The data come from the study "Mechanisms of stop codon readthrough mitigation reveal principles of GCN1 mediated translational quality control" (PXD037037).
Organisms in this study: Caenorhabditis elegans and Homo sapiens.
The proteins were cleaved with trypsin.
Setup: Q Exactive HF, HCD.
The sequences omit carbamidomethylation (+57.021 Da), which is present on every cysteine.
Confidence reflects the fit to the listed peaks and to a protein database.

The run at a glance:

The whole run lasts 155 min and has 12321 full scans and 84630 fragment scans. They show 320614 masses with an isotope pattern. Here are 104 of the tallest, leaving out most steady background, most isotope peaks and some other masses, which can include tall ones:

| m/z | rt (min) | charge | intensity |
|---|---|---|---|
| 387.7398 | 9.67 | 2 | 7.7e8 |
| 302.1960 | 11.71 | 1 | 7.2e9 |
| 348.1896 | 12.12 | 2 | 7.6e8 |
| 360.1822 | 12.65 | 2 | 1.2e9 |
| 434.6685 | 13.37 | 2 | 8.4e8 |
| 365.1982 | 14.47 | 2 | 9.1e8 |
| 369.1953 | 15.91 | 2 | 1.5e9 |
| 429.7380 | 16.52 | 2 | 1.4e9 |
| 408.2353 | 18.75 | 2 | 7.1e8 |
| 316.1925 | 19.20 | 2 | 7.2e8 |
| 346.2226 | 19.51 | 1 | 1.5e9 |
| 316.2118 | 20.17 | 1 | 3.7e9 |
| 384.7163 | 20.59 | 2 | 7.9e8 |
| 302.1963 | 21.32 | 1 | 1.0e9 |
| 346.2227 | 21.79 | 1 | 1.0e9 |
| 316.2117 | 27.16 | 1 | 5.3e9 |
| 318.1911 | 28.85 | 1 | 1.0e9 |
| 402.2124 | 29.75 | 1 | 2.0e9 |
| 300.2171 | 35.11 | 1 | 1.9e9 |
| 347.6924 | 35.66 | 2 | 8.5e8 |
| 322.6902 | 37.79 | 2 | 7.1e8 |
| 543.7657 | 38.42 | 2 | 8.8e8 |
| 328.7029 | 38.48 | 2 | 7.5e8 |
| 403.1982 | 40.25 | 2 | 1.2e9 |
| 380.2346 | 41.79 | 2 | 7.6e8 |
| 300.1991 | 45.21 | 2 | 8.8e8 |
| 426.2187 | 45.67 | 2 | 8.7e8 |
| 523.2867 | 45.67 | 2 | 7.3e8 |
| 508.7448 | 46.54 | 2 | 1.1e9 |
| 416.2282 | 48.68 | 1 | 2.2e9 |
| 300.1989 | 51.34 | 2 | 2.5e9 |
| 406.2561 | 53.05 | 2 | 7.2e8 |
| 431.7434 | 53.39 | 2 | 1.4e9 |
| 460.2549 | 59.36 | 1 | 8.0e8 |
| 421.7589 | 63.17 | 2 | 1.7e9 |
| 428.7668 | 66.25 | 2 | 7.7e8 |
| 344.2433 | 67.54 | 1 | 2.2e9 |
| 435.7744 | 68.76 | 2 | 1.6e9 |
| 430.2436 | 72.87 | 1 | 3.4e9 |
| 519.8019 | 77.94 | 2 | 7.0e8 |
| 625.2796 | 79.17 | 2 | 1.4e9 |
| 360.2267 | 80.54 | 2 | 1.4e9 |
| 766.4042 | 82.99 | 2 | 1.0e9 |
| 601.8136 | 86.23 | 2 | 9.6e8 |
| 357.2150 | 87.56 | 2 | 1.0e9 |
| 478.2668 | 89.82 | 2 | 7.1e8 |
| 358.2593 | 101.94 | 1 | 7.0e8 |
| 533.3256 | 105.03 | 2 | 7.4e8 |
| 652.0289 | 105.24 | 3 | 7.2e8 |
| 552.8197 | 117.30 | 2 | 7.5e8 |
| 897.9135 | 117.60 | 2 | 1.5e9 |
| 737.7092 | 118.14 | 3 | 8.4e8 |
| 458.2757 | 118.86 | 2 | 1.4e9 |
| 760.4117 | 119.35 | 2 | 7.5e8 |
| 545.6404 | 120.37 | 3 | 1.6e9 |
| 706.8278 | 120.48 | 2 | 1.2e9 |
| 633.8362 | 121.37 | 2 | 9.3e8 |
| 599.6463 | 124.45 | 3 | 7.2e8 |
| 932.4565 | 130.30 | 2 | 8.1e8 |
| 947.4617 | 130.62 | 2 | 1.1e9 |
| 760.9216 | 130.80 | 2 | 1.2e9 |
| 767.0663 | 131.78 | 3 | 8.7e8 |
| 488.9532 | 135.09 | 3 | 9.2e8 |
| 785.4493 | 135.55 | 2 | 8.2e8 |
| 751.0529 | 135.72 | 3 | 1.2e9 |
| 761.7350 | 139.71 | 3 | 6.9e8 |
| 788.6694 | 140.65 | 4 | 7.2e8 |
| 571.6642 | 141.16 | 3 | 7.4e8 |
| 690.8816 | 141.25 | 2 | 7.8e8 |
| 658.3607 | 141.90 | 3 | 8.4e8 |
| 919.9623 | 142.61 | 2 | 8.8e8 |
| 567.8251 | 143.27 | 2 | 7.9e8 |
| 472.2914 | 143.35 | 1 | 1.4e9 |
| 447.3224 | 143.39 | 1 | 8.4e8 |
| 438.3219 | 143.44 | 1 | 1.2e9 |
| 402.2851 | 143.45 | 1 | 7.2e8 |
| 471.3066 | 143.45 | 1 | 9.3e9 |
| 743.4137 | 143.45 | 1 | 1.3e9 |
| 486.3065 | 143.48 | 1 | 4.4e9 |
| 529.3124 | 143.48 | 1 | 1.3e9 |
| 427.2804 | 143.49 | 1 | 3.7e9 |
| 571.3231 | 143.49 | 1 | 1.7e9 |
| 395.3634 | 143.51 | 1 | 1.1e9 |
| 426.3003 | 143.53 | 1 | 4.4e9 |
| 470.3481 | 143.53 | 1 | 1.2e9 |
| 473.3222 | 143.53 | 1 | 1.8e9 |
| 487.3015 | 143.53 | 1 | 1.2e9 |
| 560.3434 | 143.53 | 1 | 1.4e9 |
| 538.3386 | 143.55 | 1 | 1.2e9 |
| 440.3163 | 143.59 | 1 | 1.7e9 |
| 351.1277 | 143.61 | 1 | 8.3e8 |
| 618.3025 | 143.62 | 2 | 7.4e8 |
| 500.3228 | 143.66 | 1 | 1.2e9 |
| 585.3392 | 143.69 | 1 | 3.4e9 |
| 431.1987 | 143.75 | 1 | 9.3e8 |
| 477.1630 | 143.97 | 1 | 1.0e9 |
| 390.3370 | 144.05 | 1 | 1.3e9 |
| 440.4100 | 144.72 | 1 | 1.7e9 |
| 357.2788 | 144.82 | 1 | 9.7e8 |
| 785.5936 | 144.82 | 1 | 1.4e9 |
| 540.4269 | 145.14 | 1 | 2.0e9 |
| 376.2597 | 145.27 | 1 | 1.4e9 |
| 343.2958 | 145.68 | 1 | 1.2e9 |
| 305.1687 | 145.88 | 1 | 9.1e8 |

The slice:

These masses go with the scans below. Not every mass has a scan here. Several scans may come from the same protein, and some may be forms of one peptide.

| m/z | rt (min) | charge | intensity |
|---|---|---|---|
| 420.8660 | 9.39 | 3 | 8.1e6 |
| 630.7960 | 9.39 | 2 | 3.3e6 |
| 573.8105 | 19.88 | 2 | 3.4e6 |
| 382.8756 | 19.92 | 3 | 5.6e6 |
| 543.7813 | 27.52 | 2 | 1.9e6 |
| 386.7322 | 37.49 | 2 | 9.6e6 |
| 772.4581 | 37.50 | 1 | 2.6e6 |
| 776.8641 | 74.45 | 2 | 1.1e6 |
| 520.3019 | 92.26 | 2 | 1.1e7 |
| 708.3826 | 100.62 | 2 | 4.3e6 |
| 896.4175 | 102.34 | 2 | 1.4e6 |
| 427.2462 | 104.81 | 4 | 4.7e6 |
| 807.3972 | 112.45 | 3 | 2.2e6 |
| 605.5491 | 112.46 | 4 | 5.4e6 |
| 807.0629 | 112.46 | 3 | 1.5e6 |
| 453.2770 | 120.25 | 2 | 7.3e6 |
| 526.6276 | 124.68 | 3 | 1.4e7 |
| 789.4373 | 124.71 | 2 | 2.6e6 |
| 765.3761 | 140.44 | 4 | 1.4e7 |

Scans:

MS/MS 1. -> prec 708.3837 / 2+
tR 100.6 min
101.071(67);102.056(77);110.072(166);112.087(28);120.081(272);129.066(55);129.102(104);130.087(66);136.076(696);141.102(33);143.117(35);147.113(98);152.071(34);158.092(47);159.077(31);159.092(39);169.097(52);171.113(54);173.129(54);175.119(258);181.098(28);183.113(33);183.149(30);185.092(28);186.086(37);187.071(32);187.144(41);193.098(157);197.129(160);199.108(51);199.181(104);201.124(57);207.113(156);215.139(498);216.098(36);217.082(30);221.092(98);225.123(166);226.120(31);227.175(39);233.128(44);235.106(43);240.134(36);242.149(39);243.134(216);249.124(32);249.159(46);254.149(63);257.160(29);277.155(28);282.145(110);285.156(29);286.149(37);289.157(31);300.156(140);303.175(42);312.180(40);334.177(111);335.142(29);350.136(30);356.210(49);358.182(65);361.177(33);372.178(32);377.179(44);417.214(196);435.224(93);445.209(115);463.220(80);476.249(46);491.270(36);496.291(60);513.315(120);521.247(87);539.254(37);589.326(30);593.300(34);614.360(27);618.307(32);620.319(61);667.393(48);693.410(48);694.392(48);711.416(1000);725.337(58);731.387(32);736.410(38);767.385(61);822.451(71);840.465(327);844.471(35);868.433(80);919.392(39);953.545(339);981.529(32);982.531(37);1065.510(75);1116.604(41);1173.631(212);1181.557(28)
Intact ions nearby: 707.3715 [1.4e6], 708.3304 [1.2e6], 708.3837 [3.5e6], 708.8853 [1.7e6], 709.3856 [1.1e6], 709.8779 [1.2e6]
Call: EIGYLEPTPIQR (very strong)
Ion assignments:
- 101.071: Imm-Q
- 102.056: a1
- 112.087: Imm-R-NH3
- 136.076: Imm-Y
- 143.117: int(IG-CO)
- 158.092: y1-NH3
- 171.113: int(IG)
- 175.119: y1
- 181.098: int(PT-H2O)
- 193.098: int(GY-CO)
- 199.108: int(PT)
- 215.139: a2
- 221.092: int(GY)
- 225.123: b2-H2O
- 242.149: int(IQ)
- 243.134: b2
- 249.159: int(YL-CO)
- 277.155: int(YL)
- 282.145: b3-H2O
- 286.149: y2-NH3
- 300.156: b3
- 303.175: y2
- 334.177: int(IGY)
- 356.210: y6(2+)
- 435.224: a4
- 445.209: b4-H2O
- 463.220: b4
- 496.291: y4-NH3
- 513.315: y4
- 614.360: y5
- 693.410: y6-H2O
- 694.392: y6-NH3
- 711.416: y6
- 822.451: y7-H2O
- 840.465: y7
- 953.545: y8
- 1116.604: y9
- 1173.631: y10

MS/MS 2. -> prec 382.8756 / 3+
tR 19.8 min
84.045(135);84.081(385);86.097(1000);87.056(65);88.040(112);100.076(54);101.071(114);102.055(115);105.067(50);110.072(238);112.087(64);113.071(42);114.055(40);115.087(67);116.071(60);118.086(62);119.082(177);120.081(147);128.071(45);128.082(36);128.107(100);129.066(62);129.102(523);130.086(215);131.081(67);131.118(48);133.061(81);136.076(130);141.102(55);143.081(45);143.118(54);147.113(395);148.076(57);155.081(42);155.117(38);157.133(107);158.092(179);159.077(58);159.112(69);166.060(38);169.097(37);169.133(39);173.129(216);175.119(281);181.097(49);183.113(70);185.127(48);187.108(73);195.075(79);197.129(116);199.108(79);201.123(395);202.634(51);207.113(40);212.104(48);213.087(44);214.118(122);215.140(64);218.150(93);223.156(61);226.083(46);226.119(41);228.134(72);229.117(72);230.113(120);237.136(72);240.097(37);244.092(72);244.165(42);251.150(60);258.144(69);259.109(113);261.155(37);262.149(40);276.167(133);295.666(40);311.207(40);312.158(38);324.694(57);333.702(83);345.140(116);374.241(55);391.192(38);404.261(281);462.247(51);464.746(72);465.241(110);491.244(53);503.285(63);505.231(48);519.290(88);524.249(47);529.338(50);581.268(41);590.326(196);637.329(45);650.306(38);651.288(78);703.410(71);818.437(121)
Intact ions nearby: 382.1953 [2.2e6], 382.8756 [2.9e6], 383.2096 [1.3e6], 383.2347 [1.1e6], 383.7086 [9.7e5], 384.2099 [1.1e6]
Call: VTQDIADTRK (very strong)
Ion assignments:
- 84.045: Imm-Q-NH3
- 84.081: Imm-K-NH3
- 86.097: Imm-L/I
- 88.040: Imm-D
- 101.071: Imm-Q
- 112.087: Imm-R-NH3
- 129.102: y1-H2O
- 130.086: y1-NH3
- 147.113: y1
- 173.129: a2
- 183.113: b2-H2O
- 201.123: b2
- 202.634: y3(2+)
- 295.666: y5(2+)
- 312.158: b3-NH3
- 345.140: int(TQD)
- 404.261: y3
- 464.746: y8-H2O(2+)
- 465.241: y8-NH3(2+)
- 519.290: y4
- 590.326: y5
- 703.410: y6
- 818.437: y7

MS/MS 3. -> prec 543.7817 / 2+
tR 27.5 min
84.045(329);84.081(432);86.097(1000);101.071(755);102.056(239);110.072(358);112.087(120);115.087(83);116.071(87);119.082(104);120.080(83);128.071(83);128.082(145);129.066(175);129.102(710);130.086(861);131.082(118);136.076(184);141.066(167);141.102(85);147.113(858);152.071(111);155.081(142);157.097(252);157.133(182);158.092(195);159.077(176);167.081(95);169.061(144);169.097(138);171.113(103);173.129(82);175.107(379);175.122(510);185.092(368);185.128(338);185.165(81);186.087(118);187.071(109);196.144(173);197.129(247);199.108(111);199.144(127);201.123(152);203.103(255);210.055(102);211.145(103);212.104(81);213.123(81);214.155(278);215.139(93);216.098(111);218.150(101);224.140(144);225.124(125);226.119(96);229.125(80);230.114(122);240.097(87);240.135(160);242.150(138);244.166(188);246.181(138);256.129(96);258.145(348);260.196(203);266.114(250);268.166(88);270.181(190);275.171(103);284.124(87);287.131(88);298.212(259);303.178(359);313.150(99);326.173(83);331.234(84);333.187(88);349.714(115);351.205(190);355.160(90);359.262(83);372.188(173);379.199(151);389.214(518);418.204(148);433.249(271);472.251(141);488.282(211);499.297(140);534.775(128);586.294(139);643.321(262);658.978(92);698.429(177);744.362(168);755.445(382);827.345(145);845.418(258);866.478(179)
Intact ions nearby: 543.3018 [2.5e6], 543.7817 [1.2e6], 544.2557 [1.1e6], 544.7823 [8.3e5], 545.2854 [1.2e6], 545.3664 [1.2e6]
Call: QLTTGPAN[+0.9840]GAR (very strong)
Ion assignments:
- 84.045: Imm-Q-NH3
- 86.097: Imm-L/I
- 101.071: a1
- 112.087: Imm-R-NH3
- 158.092: y1-NH3
- 175.122: y1
- 214.155: a2
- 224.140: b2-H2O
- 225.124: b2-NH3
- 226.119: int(GPA)
- 229.125: y2-NH3
- 242.150: b2
- 256.129: int(TGP)
- 284.124: int(PAN[+0.9840])
- 303.178: y3
- 326.173: b3-NH3
- 418.204: y4
- 534.775: prec-H2O(2+)
- 586.294: y6
- 643.321: y7
- 744.362: y8
- 845.418: y9

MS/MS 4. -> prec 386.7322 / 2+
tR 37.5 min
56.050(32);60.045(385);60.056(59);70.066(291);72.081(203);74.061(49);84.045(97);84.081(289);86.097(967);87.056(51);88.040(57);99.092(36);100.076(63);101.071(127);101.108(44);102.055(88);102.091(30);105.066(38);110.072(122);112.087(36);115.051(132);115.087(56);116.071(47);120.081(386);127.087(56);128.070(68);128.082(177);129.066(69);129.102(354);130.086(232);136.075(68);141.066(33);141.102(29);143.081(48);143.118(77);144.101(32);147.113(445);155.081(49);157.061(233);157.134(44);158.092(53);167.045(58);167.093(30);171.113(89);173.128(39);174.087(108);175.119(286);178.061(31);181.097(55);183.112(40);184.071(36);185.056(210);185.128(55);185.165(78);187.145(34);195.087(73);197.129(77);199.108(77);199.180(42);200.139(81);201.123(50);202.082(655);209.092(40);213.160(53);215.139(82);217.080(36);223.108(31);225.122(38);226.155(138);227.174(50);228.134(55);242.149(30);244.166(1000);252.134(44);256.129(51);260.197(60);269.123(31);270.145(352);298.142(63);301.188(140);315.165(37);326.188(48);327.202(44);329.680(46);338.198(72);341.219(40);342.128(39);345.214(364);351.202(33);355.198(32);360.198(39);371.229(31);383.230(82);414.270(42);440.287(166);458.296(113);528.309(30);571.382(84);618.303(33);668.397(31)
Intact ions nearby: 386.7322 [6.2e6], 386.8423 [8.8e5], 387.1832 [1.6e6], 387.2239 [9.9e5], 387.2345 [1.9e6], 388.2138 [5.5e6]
Call: SNILTPK (strong)
Ion assignments:
- 60.045: a1
- 70.066: Imm-P
- 74.061: Imm-T
- 84.081: Imm-K-NH3
- 86.097: Imm-L/I
- 87.056: Imm-N
- 101.108: Imm-K
- 129.102: y1-H2O
- 130.086: y1-NH3
- 147.113: y1
- 171.113: int(TP-CO)
- 174.087: a2
- 181.097: int(TP-H2O)
- 184.071: b2-H2O
- 185.056: b2-NH3
- 187.145: int(LT-CO)
- 197.129: int(LT-H2O)
- 199.108: int(TP)
- 199.180: int(IL-CO)
- 200.139: int(NI-CO)
- 202.082: b2
- 215.139: int(LT)
- 226.155: y2-H2O
- 227.174: int(IL)
- 228.134: int(NI)
- 244.166: y2
- 298.142: b3-NH3
- 315.165: b3
- 327.202: y3-H2O
- 341.219: int(NIL)
- 345.214: y3
- 440.287: y4-H2O
- 458.296: y4
- 571.382: y5
- 668.397: y6-NH3

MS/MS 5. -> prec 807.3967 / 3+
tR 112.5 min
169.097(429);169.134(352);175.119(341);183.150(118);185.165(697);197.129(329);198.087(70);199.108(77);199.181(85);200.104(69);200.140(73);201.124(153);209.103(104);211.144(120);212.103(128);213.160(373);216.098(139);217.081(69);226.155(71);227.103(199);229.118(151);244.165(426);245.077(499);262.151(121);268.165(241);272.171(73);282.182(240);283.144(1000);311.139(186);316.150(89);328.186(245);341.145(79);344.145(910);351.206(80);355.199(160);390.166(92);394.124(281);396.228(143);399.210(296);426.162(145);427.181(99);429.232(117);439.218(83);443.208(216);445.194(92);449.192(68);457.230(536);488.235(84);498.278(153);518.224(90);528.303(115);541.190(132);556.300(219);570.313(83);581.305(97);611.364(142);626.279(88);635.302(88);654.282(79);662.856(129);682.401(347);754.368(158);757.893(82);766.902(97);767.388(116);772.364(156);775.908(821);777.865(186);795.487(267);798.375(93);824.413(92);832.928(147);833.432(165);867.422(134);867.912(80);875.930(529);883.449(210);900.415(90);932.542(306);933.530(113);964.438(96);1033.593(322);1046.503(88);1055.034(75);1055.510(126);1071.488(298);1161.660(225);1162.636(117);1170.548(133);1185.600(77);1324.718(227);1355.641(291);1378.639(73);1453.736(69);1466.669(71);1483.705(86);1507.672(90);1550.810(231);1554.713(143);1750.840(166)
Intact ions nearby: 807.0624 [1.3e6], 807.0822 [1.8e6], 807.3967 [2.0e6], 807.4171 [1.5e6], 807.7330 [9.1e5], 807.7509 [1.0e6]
Call: FYDDLTNPEYQTHLALVHSR selected as M+1 (very strong)
Ion assignments:
- 175.119: y1
- 262.151: y2
- 283.144: a2
- 311.139: b2
- 341.145: int(NPE)
- 344.145: int(DDL)
- 390.166: int(PEY)
- 394.124: int(YDD)
- 399.210: y3
- 426.162: b3
- 445.194: int(DDLT)
- 498.278: y4
- 518.224: int(PEYQ)
- 541.190: b4
- 611.364: y5
- 626.279: a5
- 654.282: b5
- 662.856: y11(2+)
- 682.401: y6
- 766.902: y13-H2O(2+)
- 767.388: y13-NH3(2+)
- 775.908: y13(2+)
- 795.487: y7
- 824.413: y14-NH3(2+)
- 832.928: y14(2+)
- 833.432: y14(2+)+i
- 883.449: y15(2+)
- 932.542: y8
- 1033.593: y9
- 1046.503: y18-NH3(2+)
- 1055.034: y18(2+)
- 1161.660: y10
- 1324.718: y11
- 1453.736: y12
- 1550.810: y13

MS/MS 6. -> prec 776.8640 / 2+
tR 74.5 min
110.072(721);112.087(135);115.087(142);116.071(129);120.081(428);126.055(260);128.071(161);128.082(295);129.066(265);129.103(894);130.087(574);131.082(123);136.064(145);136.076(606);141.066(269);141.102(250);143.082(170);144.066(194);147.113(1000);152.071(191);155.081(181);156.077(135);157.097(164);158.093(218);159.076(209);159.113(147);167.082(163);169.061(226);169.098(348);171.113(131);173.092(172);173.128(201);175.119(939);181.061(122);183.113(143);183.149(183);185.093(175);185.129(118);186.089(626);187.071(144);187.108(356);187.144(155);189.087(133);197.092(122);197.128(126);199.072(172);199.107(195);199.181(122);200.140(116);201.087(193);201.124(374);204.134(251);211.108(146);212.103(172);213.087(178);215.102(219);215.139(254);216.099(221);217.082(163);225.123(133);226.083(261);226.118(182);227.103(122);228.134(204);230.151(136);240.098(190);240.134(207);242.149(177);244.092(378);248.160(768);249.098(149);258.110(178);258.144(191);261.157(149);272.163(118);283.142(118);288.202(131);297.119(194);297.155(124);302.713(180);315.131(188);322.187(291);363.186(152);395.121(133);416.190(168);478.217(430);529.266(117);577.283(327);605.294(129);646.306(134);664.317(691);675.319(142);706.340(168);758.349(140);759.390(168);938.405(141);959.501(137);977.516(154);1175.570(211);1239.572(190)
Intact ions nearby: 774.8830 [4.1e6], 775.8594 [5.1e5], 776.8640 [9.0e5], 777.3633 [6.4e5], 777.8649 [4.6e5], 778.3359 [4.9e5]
Call: ANQDM[+15.9949]SLLSVDDTK (very strong)
Ion assignments:
- 129.103: y1-H2O
- 130.087: y1-NH3
- 147.113: y1
- 158.093: a2
- 169.061: b2-NH3
- 186.089: b2
- 230.151: y2-H2O
- 248.160: y2
- 297.119: b3-NH3
- 363.186: y3
- 478.217: y4
- 577.283: y5
- 646.306: y6-H2O
- 664.317: y6
- 675.319: y12-H2O(2+)
- 759.390: y7-H2O
- 959.501: y9-H2O
- 977.516: y9
- 1239.572: y11

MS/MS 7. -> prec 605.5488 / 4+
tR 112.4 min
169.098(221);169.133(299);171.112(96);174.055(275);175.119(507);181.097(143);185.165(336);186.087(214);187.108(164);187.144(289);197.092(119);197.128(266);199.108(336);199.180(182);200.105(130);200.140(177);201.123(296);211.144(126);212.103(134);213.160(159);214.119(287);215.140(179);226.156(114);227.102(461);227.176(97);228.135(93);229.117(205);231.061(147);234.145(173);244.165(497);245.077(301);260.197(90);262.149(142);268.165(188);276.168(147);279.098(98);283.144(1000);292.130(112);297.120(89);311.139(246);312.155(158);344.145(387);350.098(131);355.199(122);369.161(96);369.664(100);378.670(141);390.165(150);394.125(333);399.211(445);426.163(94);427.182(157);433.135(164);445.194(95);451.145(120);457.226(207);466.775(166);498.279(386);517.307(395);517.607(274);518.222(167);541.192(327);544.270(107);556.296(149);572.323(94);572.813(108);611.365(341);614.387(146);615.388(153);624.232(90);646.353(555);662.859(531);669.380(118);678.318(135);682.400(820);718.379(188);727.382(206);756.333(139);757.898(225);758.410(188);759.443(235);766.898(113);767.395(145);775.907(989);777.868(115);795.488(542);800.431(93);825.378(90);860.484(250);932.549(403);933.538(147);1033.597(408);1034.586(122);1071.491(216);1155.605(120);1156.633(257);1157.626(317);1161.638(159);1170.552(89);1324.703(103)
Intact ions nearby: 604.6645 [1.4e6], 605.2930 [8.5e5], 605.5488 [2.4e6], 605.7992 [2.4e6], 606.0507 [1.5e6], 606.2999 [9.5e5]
Call: FYDDLTNPEYQTHLALVHSR (very strong)
Ion assignments:
- 175.119: y1
- 185.165: int(LV-CO)
- 187.144: int(LT-CO)
- 197.128: int(LT-H2O)
- 199.108: int(PE-CO)
- 200.105: y3(2+)
- 201.123: int(DL-CO)
- 212.103: int(NP)
- 213.160: int(LV)
- 215.140: int(LT)
- 227.102: int(PE)
- 228.135: y6(3+)
- 229.117: int(DL)
- 231.061: int(DD)
- 262.149: y2
- 279.098: int(YD)
- 283.144: a2
- 292.130: int(YQ)
- 311.139: b2
- 344.145: int(DDL)
- 390.165: int(PEY)
- 394.125: int(YDD)
- 399.211: y3
- 426.163: b3
- 445.194: int(DDLT)
- 466.775: y8(2+)
- 498.279: y4
- 517.307: y9(2+)
- 517.607: y13(3+)
- 518.222: int(PEYQ)
- 541.192: b4
- 572.323: y10-H2O(2+)
- 572.813: y10-NH3(2+)
- 611.365: y5
- 662.859: y11(2+)
- 682.400: y6
- 718.379: y12-H2O(2+)
- 727.382: y12(2+)
- 756.333: int(PEYQTH)
- 766.898: y13-H2O(2+)
- 767.395: y13-NH3(2+)
- 775.907: y13(2+)
- 795.488: y7
- 932.549: y8
- 1033.597: y9
- 1161.638: y10
- 1324.703: y11

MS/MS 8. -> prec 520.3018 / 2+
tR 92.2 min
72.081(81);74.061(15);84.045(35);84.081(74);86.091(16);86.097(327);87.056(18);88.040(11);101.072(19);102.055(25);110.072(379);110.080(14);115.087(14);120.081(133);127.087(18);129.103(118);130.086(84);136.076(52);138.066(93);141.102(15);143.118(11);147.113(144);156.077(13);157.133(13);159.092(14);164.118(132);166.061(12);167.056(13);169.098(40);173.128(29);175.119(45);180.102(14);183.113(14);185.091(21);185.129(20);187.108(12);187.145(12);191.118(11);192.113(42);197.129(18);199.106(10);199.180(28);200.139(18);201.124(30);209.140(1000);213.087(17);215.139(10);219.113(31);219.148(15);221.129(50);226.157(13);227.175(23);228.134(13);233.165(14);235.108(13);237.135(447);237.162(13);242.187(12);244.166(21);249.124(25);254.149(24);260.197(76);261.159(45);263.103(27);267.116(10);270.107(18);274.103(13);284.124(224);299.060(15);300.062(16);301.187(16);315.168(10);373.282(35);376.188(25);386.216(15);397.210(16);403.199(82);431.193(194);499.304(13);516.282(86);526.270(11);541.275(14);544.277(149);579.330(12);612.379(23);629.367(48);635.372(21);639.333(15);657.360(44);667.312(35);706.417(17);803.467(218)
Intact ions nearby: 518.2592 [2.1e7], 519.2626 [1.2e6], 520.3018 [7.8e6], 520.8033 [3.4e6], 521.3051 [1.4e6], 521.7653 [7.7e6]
Call: HVPADFLLK (very strong)
Ion assignments:
- 72.081: Imm-V
- 84.081: Imm-K-NH3
- 86.097: Imm-L/I
- 88.040: Imm-D
- 110.072: Imm-H
- 120.081: Imm-F
- 129.103: y1-H2O
- 130.086: y1-NH3
- 141.102: int(PA-CO)
- 147.113: y1
- 169.098: int(PA)
- 197.129: int(VP)
- 199.180: int(LL-CO)
- 209.140: a2
- 227.175: int(LL)
- 233.165: int(FL-CO)
- 235.108: int(DF-CO)
- 237.135: b2
- 242.187: y2-H2O
- 260.197: y2
- 261.159: int(FL)
- 263.103: int(DF)
- 284.124: int(PAD)
- 373.282: y3
- 376.188: int(DFL)
- 431.193: int(PADF)
- 544.277: int(PADFL)
- 635.372: y5
- 657.360: int(PADFLL)
- 667.312: b6
- 706.417: y6
- 803.467: y7

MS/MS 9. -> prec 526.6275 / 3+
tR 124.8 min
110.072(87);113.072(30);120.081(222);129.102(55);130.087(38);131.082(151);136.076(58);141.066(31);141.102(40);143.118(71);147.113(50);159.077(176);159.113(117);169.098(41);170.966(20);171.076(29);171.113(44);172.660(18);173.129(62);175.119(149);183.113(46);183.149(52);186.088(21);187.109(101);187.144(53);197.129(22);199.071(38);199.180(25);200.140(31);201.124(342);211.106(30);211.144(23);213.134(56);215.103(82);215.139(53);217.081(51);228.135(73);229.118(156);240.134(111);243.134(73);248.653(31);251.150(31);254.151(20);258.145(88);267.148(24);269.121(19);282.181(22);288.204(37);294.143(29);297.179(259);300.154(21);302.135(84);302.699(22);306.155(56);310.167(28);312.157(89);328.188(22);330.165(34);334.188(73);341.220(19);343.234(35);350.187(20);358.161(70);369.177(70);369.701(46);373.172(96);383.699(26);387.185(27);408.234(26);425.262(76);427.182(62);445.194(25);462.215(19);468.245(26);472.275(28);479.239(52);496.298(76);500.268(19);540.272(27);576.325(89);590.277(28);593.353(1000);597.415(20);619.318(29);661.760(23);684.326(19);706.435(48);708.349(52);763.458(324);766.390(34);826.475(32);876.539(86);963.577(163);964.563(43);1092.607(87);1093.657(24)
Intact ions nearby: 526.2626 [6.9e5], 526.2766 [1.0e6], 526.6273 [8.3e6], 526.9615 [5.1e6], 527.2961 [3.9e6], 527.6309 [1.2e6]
Call: ASVDIESLGIPAHLR (very strong)
Ion assignments:
- 110.072: Imm-H
- 131.082: a2
- 141.066: b2-H2O
- 141.102: int(PA-CO)
- 143.118: int(LG-CO)
- 159.077: b2
- 159.113: int(SV-CO)
- 169.098: int(PA)
- 171.113: int(LG)
- 173.129: int(SL-CO)
- 175.119: y1
- 183.113: int(SL-H2O)
- 183.149: int(IP-CO)
- 187.109: int(SV)
- 199.071: int(ES-H2O)
- 201.124: int(SL)
- 211.144: int(IP)
- 213.134: y3(2+)
- 215.103: int(VD)
- 215.139: int(IE-CO)
- 217.081: int(ES)
- 229.118: int(DI)
- 240.134: b3-H2O
- 243.134: int(IE)
- 248.653: y4(2+)
- 251.150: int(HL)
- 258.145: b3
- 282.181: int(IPA)
- 288.204: y2
- 297.179: y5(2+)
- 302.135: int(SVD)
- 306.155: int(PAH)
- 312.157: int(IES-H2O)
- 328.188: int(VDI)
- 330.165: int(IES)
- 358.161: int(DIE)
- 373.172: b4
- 387.185: int(ESLG)
- 408.234: y3-NH3
- 425.262: y3
- 445.194: int(DIES)
- 468.245: b5-H2O
- 496.298: y4
- 576.325: y5-NH3
- 593.353: y5
- 684.326: b7-H2O
- 706.435: y6
- 763.458: y7
- 876.539: y8
- 963.577: y9
- 1092.607: y10

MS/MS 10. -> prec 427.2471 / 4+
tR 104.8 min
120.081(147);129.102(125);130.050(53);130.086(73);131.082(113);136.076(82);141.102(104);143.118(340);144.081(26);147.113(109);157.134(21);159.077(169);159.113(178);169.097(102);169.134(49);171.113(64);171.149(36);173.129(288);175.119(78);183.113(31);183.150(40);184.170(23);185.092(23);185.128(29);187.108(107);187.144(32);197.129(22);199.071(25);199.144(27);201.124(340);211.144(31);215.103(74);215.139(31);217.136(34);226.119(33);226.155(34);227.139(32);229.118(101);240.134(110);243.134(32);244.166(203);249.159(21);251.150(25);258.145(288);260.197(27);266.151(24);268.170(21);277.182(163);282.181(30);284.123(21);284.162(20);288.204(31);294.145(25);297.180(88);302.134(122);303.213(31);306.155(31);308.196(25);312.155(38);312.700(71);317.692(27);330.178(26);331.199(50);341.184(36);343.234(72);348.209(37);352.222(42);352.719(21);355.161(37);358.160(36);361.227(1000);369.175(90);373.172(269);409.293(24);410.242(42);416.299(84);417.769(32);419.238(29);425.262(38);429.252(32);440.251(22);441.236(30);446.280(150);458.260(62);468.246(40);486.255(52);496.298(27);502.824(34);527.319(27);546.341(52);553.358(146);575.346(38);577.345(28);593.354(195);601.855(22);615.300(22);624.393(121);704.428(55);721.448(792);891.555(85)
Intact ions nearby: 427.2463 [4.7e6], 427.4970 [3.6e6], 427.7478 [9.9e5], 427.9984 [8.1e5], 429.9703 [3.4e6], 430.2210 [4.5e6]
Against scan 9, the neutral mass is about 128.10 Da heavier. Shared peaks include scan 9's b2, b3 and b4. Moved by the same mass, divided by the ion's charge: scan 9's y1 to 303.213 (y2 here), y2 to 416.299 (y3 here), y3 to 553.358 (y4 here), y3(2+) to 277.182 (y4(2+) here), y4 to 624.393 (y5 here).
Call: ASVDIESLGIPAHLRK (very strong)
Ion assignments:
- 129.102: y1-H2O
- 130.086: y1-NH3
- 131.082: a2
- 141.102: int(PA-CO)
- 143.118: int(LG-CO)
- 147.113: y1
- 159.077: b2
- 159.113: int(SV-CO)
- 169.097: int(PA)
- 171.113: int(LG)
- 173.129: int(SL-CO)
- 183.113: int(SL-H2O)
- 183.150: int(IP-CO)
- 187.108: int(SV)
- 201.124: int(SL)
- 211.144: int(IP)
- 215.103: int(VD)
- 215.139: int(IE-CO)
- 229.118: int(DI)
- 240.134: b3-H2O
- 243.134: int(IE)
- 251.150: int(HL)
- 258.145: b3
- 277.182: y4(2+)
- 282.181: int(IPA)
- 284.123: int(SVD-H2O)
- 302.134: int(SVD)
- 303.213: y2
- 306.155: int(PAH)
- 312.700: y5(2+)
- 355.161: b4-H2O
- 358.160: int(DIE)
- 361.227: y6(2+)
- 373.172: b4
- 416.299: y3
- 417.769: y7(2+)
- 419.238: int(IPAH)
- 446.280: y8(2+)
- 458.260: a5
- 468.246: b5-H2O
- 486.255: b5
- 502.824: y9(2+)
- 546.341: y10(2+)
- 553.358: y4
- 575.346: int(PAHLR)
- 601.855: y11-H2O(2+)
- 615.300: b6
- 624.393: y5
- 704.428: y6-NH3
- 721.448: y6
- 891.555: y8

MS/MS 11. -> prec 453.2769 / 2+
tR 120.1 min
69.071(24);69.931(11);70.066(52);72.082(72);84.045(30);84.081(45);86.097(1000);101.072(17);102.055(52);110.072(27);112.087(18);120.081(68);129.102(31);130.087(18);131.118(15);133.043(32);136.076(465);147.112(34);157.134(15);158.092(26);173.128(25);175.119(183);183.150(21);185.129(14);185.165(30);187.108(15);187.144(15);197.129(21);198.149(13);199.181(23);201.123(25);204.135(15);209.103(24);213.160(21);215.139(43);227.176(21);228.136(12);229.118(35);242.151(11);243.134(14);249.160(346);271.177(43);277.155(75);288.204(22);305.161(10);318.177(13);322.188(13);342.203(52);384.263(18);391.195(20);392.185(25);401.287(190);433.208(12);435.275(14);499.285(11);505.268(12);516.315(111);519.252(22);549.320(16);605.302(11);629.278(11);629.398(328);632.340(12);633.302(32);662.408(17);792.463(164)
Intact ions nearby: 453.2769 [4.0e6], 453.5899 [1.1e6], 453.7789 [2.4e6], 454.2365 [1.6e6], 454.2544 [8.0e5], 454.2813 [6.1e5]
Call: IYLDLIR (strong)
Ion assignments:
- 86.097: Imm-L/I
- 112.087: Imm-R-NH3
- 136.076: Imm-Y
- 158.092: y1-NH3
- 175.119: y1
- 199.181: int(LI-CO)
- 201.123: int(LD-CO)
- 227.176: int(LI)
- 229.118: int(LD)
- 249.160: a2
- 271.177: y2-NH3
- 277.155: b2
- 288.204: y2
- 342.203: int(LDL)
- 384.263: y3-NH3
- 392.185: int(YLD)
- 401.287: y3
- 499.285: y4-NH3
- 505.268: b4
- 516.315: y4
- 629.398: y5
- 792.463: y6

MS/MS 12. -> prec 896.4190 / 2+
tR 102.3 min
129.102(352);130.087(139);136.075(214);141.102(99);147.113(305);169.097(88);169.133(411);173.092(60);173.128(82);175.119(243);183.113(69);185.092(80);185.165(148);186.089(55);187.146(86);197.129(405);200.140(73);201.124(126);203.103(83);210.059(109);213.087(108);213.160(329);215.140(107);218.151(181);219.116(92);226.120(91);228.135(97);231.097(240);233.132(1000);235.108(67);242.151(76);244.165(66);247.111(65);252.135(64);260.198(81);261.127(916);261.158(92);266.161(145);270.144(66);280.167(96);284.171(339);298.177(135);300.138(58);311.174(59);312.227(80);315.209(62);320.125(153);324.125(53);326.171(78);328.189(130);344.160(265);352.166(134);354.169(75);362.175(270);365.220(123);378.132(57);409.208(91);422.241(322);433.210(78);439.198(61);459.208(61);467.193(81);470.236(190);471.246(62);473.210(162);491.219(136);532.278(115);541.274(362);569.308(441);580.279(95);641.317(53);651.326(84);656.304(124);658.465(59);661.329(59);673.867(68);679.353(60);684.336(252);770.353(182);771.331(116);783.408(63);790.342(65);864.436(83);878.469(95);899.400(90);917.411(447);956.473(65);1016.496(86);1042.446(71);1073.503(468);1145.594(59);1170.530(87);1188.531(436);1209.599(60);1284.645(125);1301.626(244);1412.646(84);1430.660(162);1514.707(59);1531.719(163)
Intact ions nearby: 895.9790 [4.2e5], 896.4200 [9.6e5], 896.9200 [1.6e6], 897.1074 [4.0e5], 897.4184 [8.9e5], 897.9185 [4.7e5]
Call: M[+15.9949]LTELDGVFNDAGEHK (very strong)
Ion assignments:
- 129.102: y1-H2O
- 130.087: y1-NH3
- 147.113: y1
- 187.146: int(LT-CO)
- 197.129: b2-CH4SO
- 203.103: int(TE-CO)
- 213.087: int(TE-H2O)
- 215.140: int(LT)
- 231.097: int(TE)
- 233.132: a2
- 261.127: b2
- 266.161: y2-H2O
- 284.171: y2
- 298.177: b3-CH4SO
- 344.160: b3-H2O
- 362.175: b3
- 459.208: y8(2+)
- 470.236: y4
- 473.210: b4-H2O
- 491.219: b4
- 541.274: y5
- 656.304: y6
- 770.353: y7
- 899.400: y8-H2O
- 917.411: y8
- 1016.496: y9
- 1073.503: y10
- 1170.530: y11-H2O
- 1188.531: y11
- 1301.626: y12
- 1412.646: y13-H2O
- 1430.660: y13
- 1531.719: y14

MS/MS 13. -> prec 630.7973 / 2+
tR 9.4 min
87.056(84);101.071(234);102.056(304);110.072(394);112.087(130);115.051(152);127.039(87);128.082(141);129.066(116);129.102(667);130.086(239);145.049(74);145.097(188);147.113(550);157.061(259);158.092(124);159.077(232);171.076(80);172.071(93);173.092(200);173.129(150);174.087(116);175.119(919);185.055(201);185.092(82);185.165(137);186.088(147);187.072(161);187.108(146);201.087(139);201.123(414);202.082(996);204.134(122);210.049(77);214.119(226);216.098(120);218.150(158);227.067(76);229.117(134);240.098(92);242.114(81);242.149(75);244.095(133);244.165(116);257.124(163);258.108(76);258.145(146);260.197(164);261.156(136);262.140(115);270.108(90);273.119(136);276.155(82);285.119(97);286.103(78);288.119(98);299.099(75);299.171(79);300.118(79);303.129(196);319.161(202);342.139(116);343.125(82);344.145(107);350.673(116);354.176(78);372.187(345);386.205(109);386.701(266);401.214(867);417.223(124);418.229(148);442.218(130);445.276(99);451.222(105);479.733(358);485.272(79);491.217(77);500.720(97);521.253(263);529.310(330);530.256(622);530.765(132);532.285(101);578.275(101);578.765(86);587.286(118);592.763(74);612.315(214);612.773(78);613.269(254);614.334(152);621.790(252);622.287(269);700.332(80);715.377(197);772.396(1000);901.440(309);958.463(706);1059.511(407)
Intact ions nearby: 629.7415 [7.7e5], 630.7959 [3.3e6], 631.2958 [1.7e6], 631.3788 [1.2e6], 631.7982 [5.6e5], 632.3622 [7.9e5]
Call: SNTGEGGEKPER (very strong)
Ion assignments:
- 87.056: Imm-N
- 102.056: Imm-E
- 112.087: Imm-R-NH3
- 115.051: int(GG)
- 158.092: y1-NH3
- 159.077: int(TG)
- 174.087: a2
- 175.119: y1
- 185.055: b2-NH3
- 187.072: int(GE)
- 202.082: b2
- 216.098: int(NT)
- 244.095: int(GEG)
- 258.145: int(EK)
- 270.108: int(TGE-H2O)
- 273.119: int(NTG)
- 285.119: b3-H2O
- 286.103: b3-NH3
- 288.119: int(TGE)
- 303.129: b3
- 342.139: b4-H2O
- 343.125: b4-NH3
- 372.187: int(GGEK)
- 386.701: y7(2+)
- 401.214: y3
- 442.218: y8-H2O(2+)
- 451.222: y8(2+)
- 479.733: y9(2+)
- 521.253: y10-H2O(2+)
- 529.310: y4
- 530.256: y10(2+)
- 578.275: y11-H2O(2+)
- 578.765: y11-NH3(2+)
- 621.790: prec-H2O(2+)
- 622.287: prec-NH3(2+)
- 715.377: y6
- 772.396: y7
- 901.440: y8
- 958.463: y9
- 1059.511: y10

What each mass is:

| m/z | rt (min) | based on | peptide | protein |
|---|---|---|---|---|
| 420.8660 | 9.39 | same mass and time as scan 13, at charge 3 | SNTGEGGEKPER | glutamate synthase (NADH) (G5EF05) |
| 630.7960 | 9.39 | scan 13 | SNTGEGGEKPER | glutamate synthase (NADH) (G5EF05) |
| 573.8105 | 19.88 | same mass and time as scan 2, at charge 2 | VTQDIADTRK | glutamate synthase (NADH) (G5EF05) |
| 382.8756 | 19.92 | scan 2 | VTQDIADTRK | glutamate synthase (NADH) (G5EF05) |
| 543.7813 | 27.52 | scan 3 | QLTTGPAN[+0.9840]GAR | ani-1 |
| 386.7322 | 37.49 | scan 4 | SNILTPK | glutamate synthase (NADH) (G5EF05) |
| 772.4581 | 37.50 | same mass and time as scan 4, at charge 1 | SNILTPK | glutamate synthase (NADH) (G5EF05) |
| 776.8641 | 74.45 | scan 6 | ANQDM[+15.9949]SLLSVDDTK | glutamate synthase (NADH) (G5EF05) |
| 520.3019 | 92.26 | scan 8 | HVPADFLLK | glutamate synthase (NADH) (G5EF05) |
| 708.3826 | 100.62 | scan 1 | EIGYLEPTPIQR | ddx-23 |
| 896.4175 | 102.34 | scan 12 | M[+15.9949]LTELDGVFNDAGEHK | glutamate synthase (NADH) (G5EF05) |
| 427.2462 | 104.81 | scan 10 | ASVDIESLGIPAHLRK | glutamate synthase (NADH) (G5EF05) |
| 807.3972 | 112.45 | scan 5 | FYDDLTNPEYQTHLALVHSR selected as M+1 | glutamate synthase (NADH) (G5EF05) |
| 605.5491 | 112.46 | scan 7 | FYDDLTNPEYQTHLALVHSR | glutamate synthase (NADH) (G5EF05) |
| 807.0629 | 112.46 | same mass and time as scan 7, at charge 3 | FYDDLTNPEYQTHLALVHSR | glutamate synthase (NADH) (G5EF05) |
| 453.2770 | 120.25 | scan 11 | IYLDLIR | glutamate synthase (NADH) (G5EF05) |
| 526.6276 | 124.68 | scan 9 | ASVDIESLGIPAHLR | glutamate synthase (NADH) (G5EF05) |
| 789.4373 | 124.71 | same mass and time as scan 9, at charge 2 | ASVDIESLGIPAHLR | glutamate synthase (NADH) (G5EF05) |
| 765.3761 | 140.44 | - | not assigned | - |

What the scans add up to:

- Scans 2, 4, 5, 6, 7, 8, 9, 10, 11, 12 and 13: 10 peptides of glutamate synthase (NADH) (CELE_W07E11.1, G5EF05). These scans cover residues 216-235, 450-456, 940-951, 1008-1017, 1277-1292, 1546-1559, 1649-1664, 1890-1898 and 2105-2111 of its 2175 residues.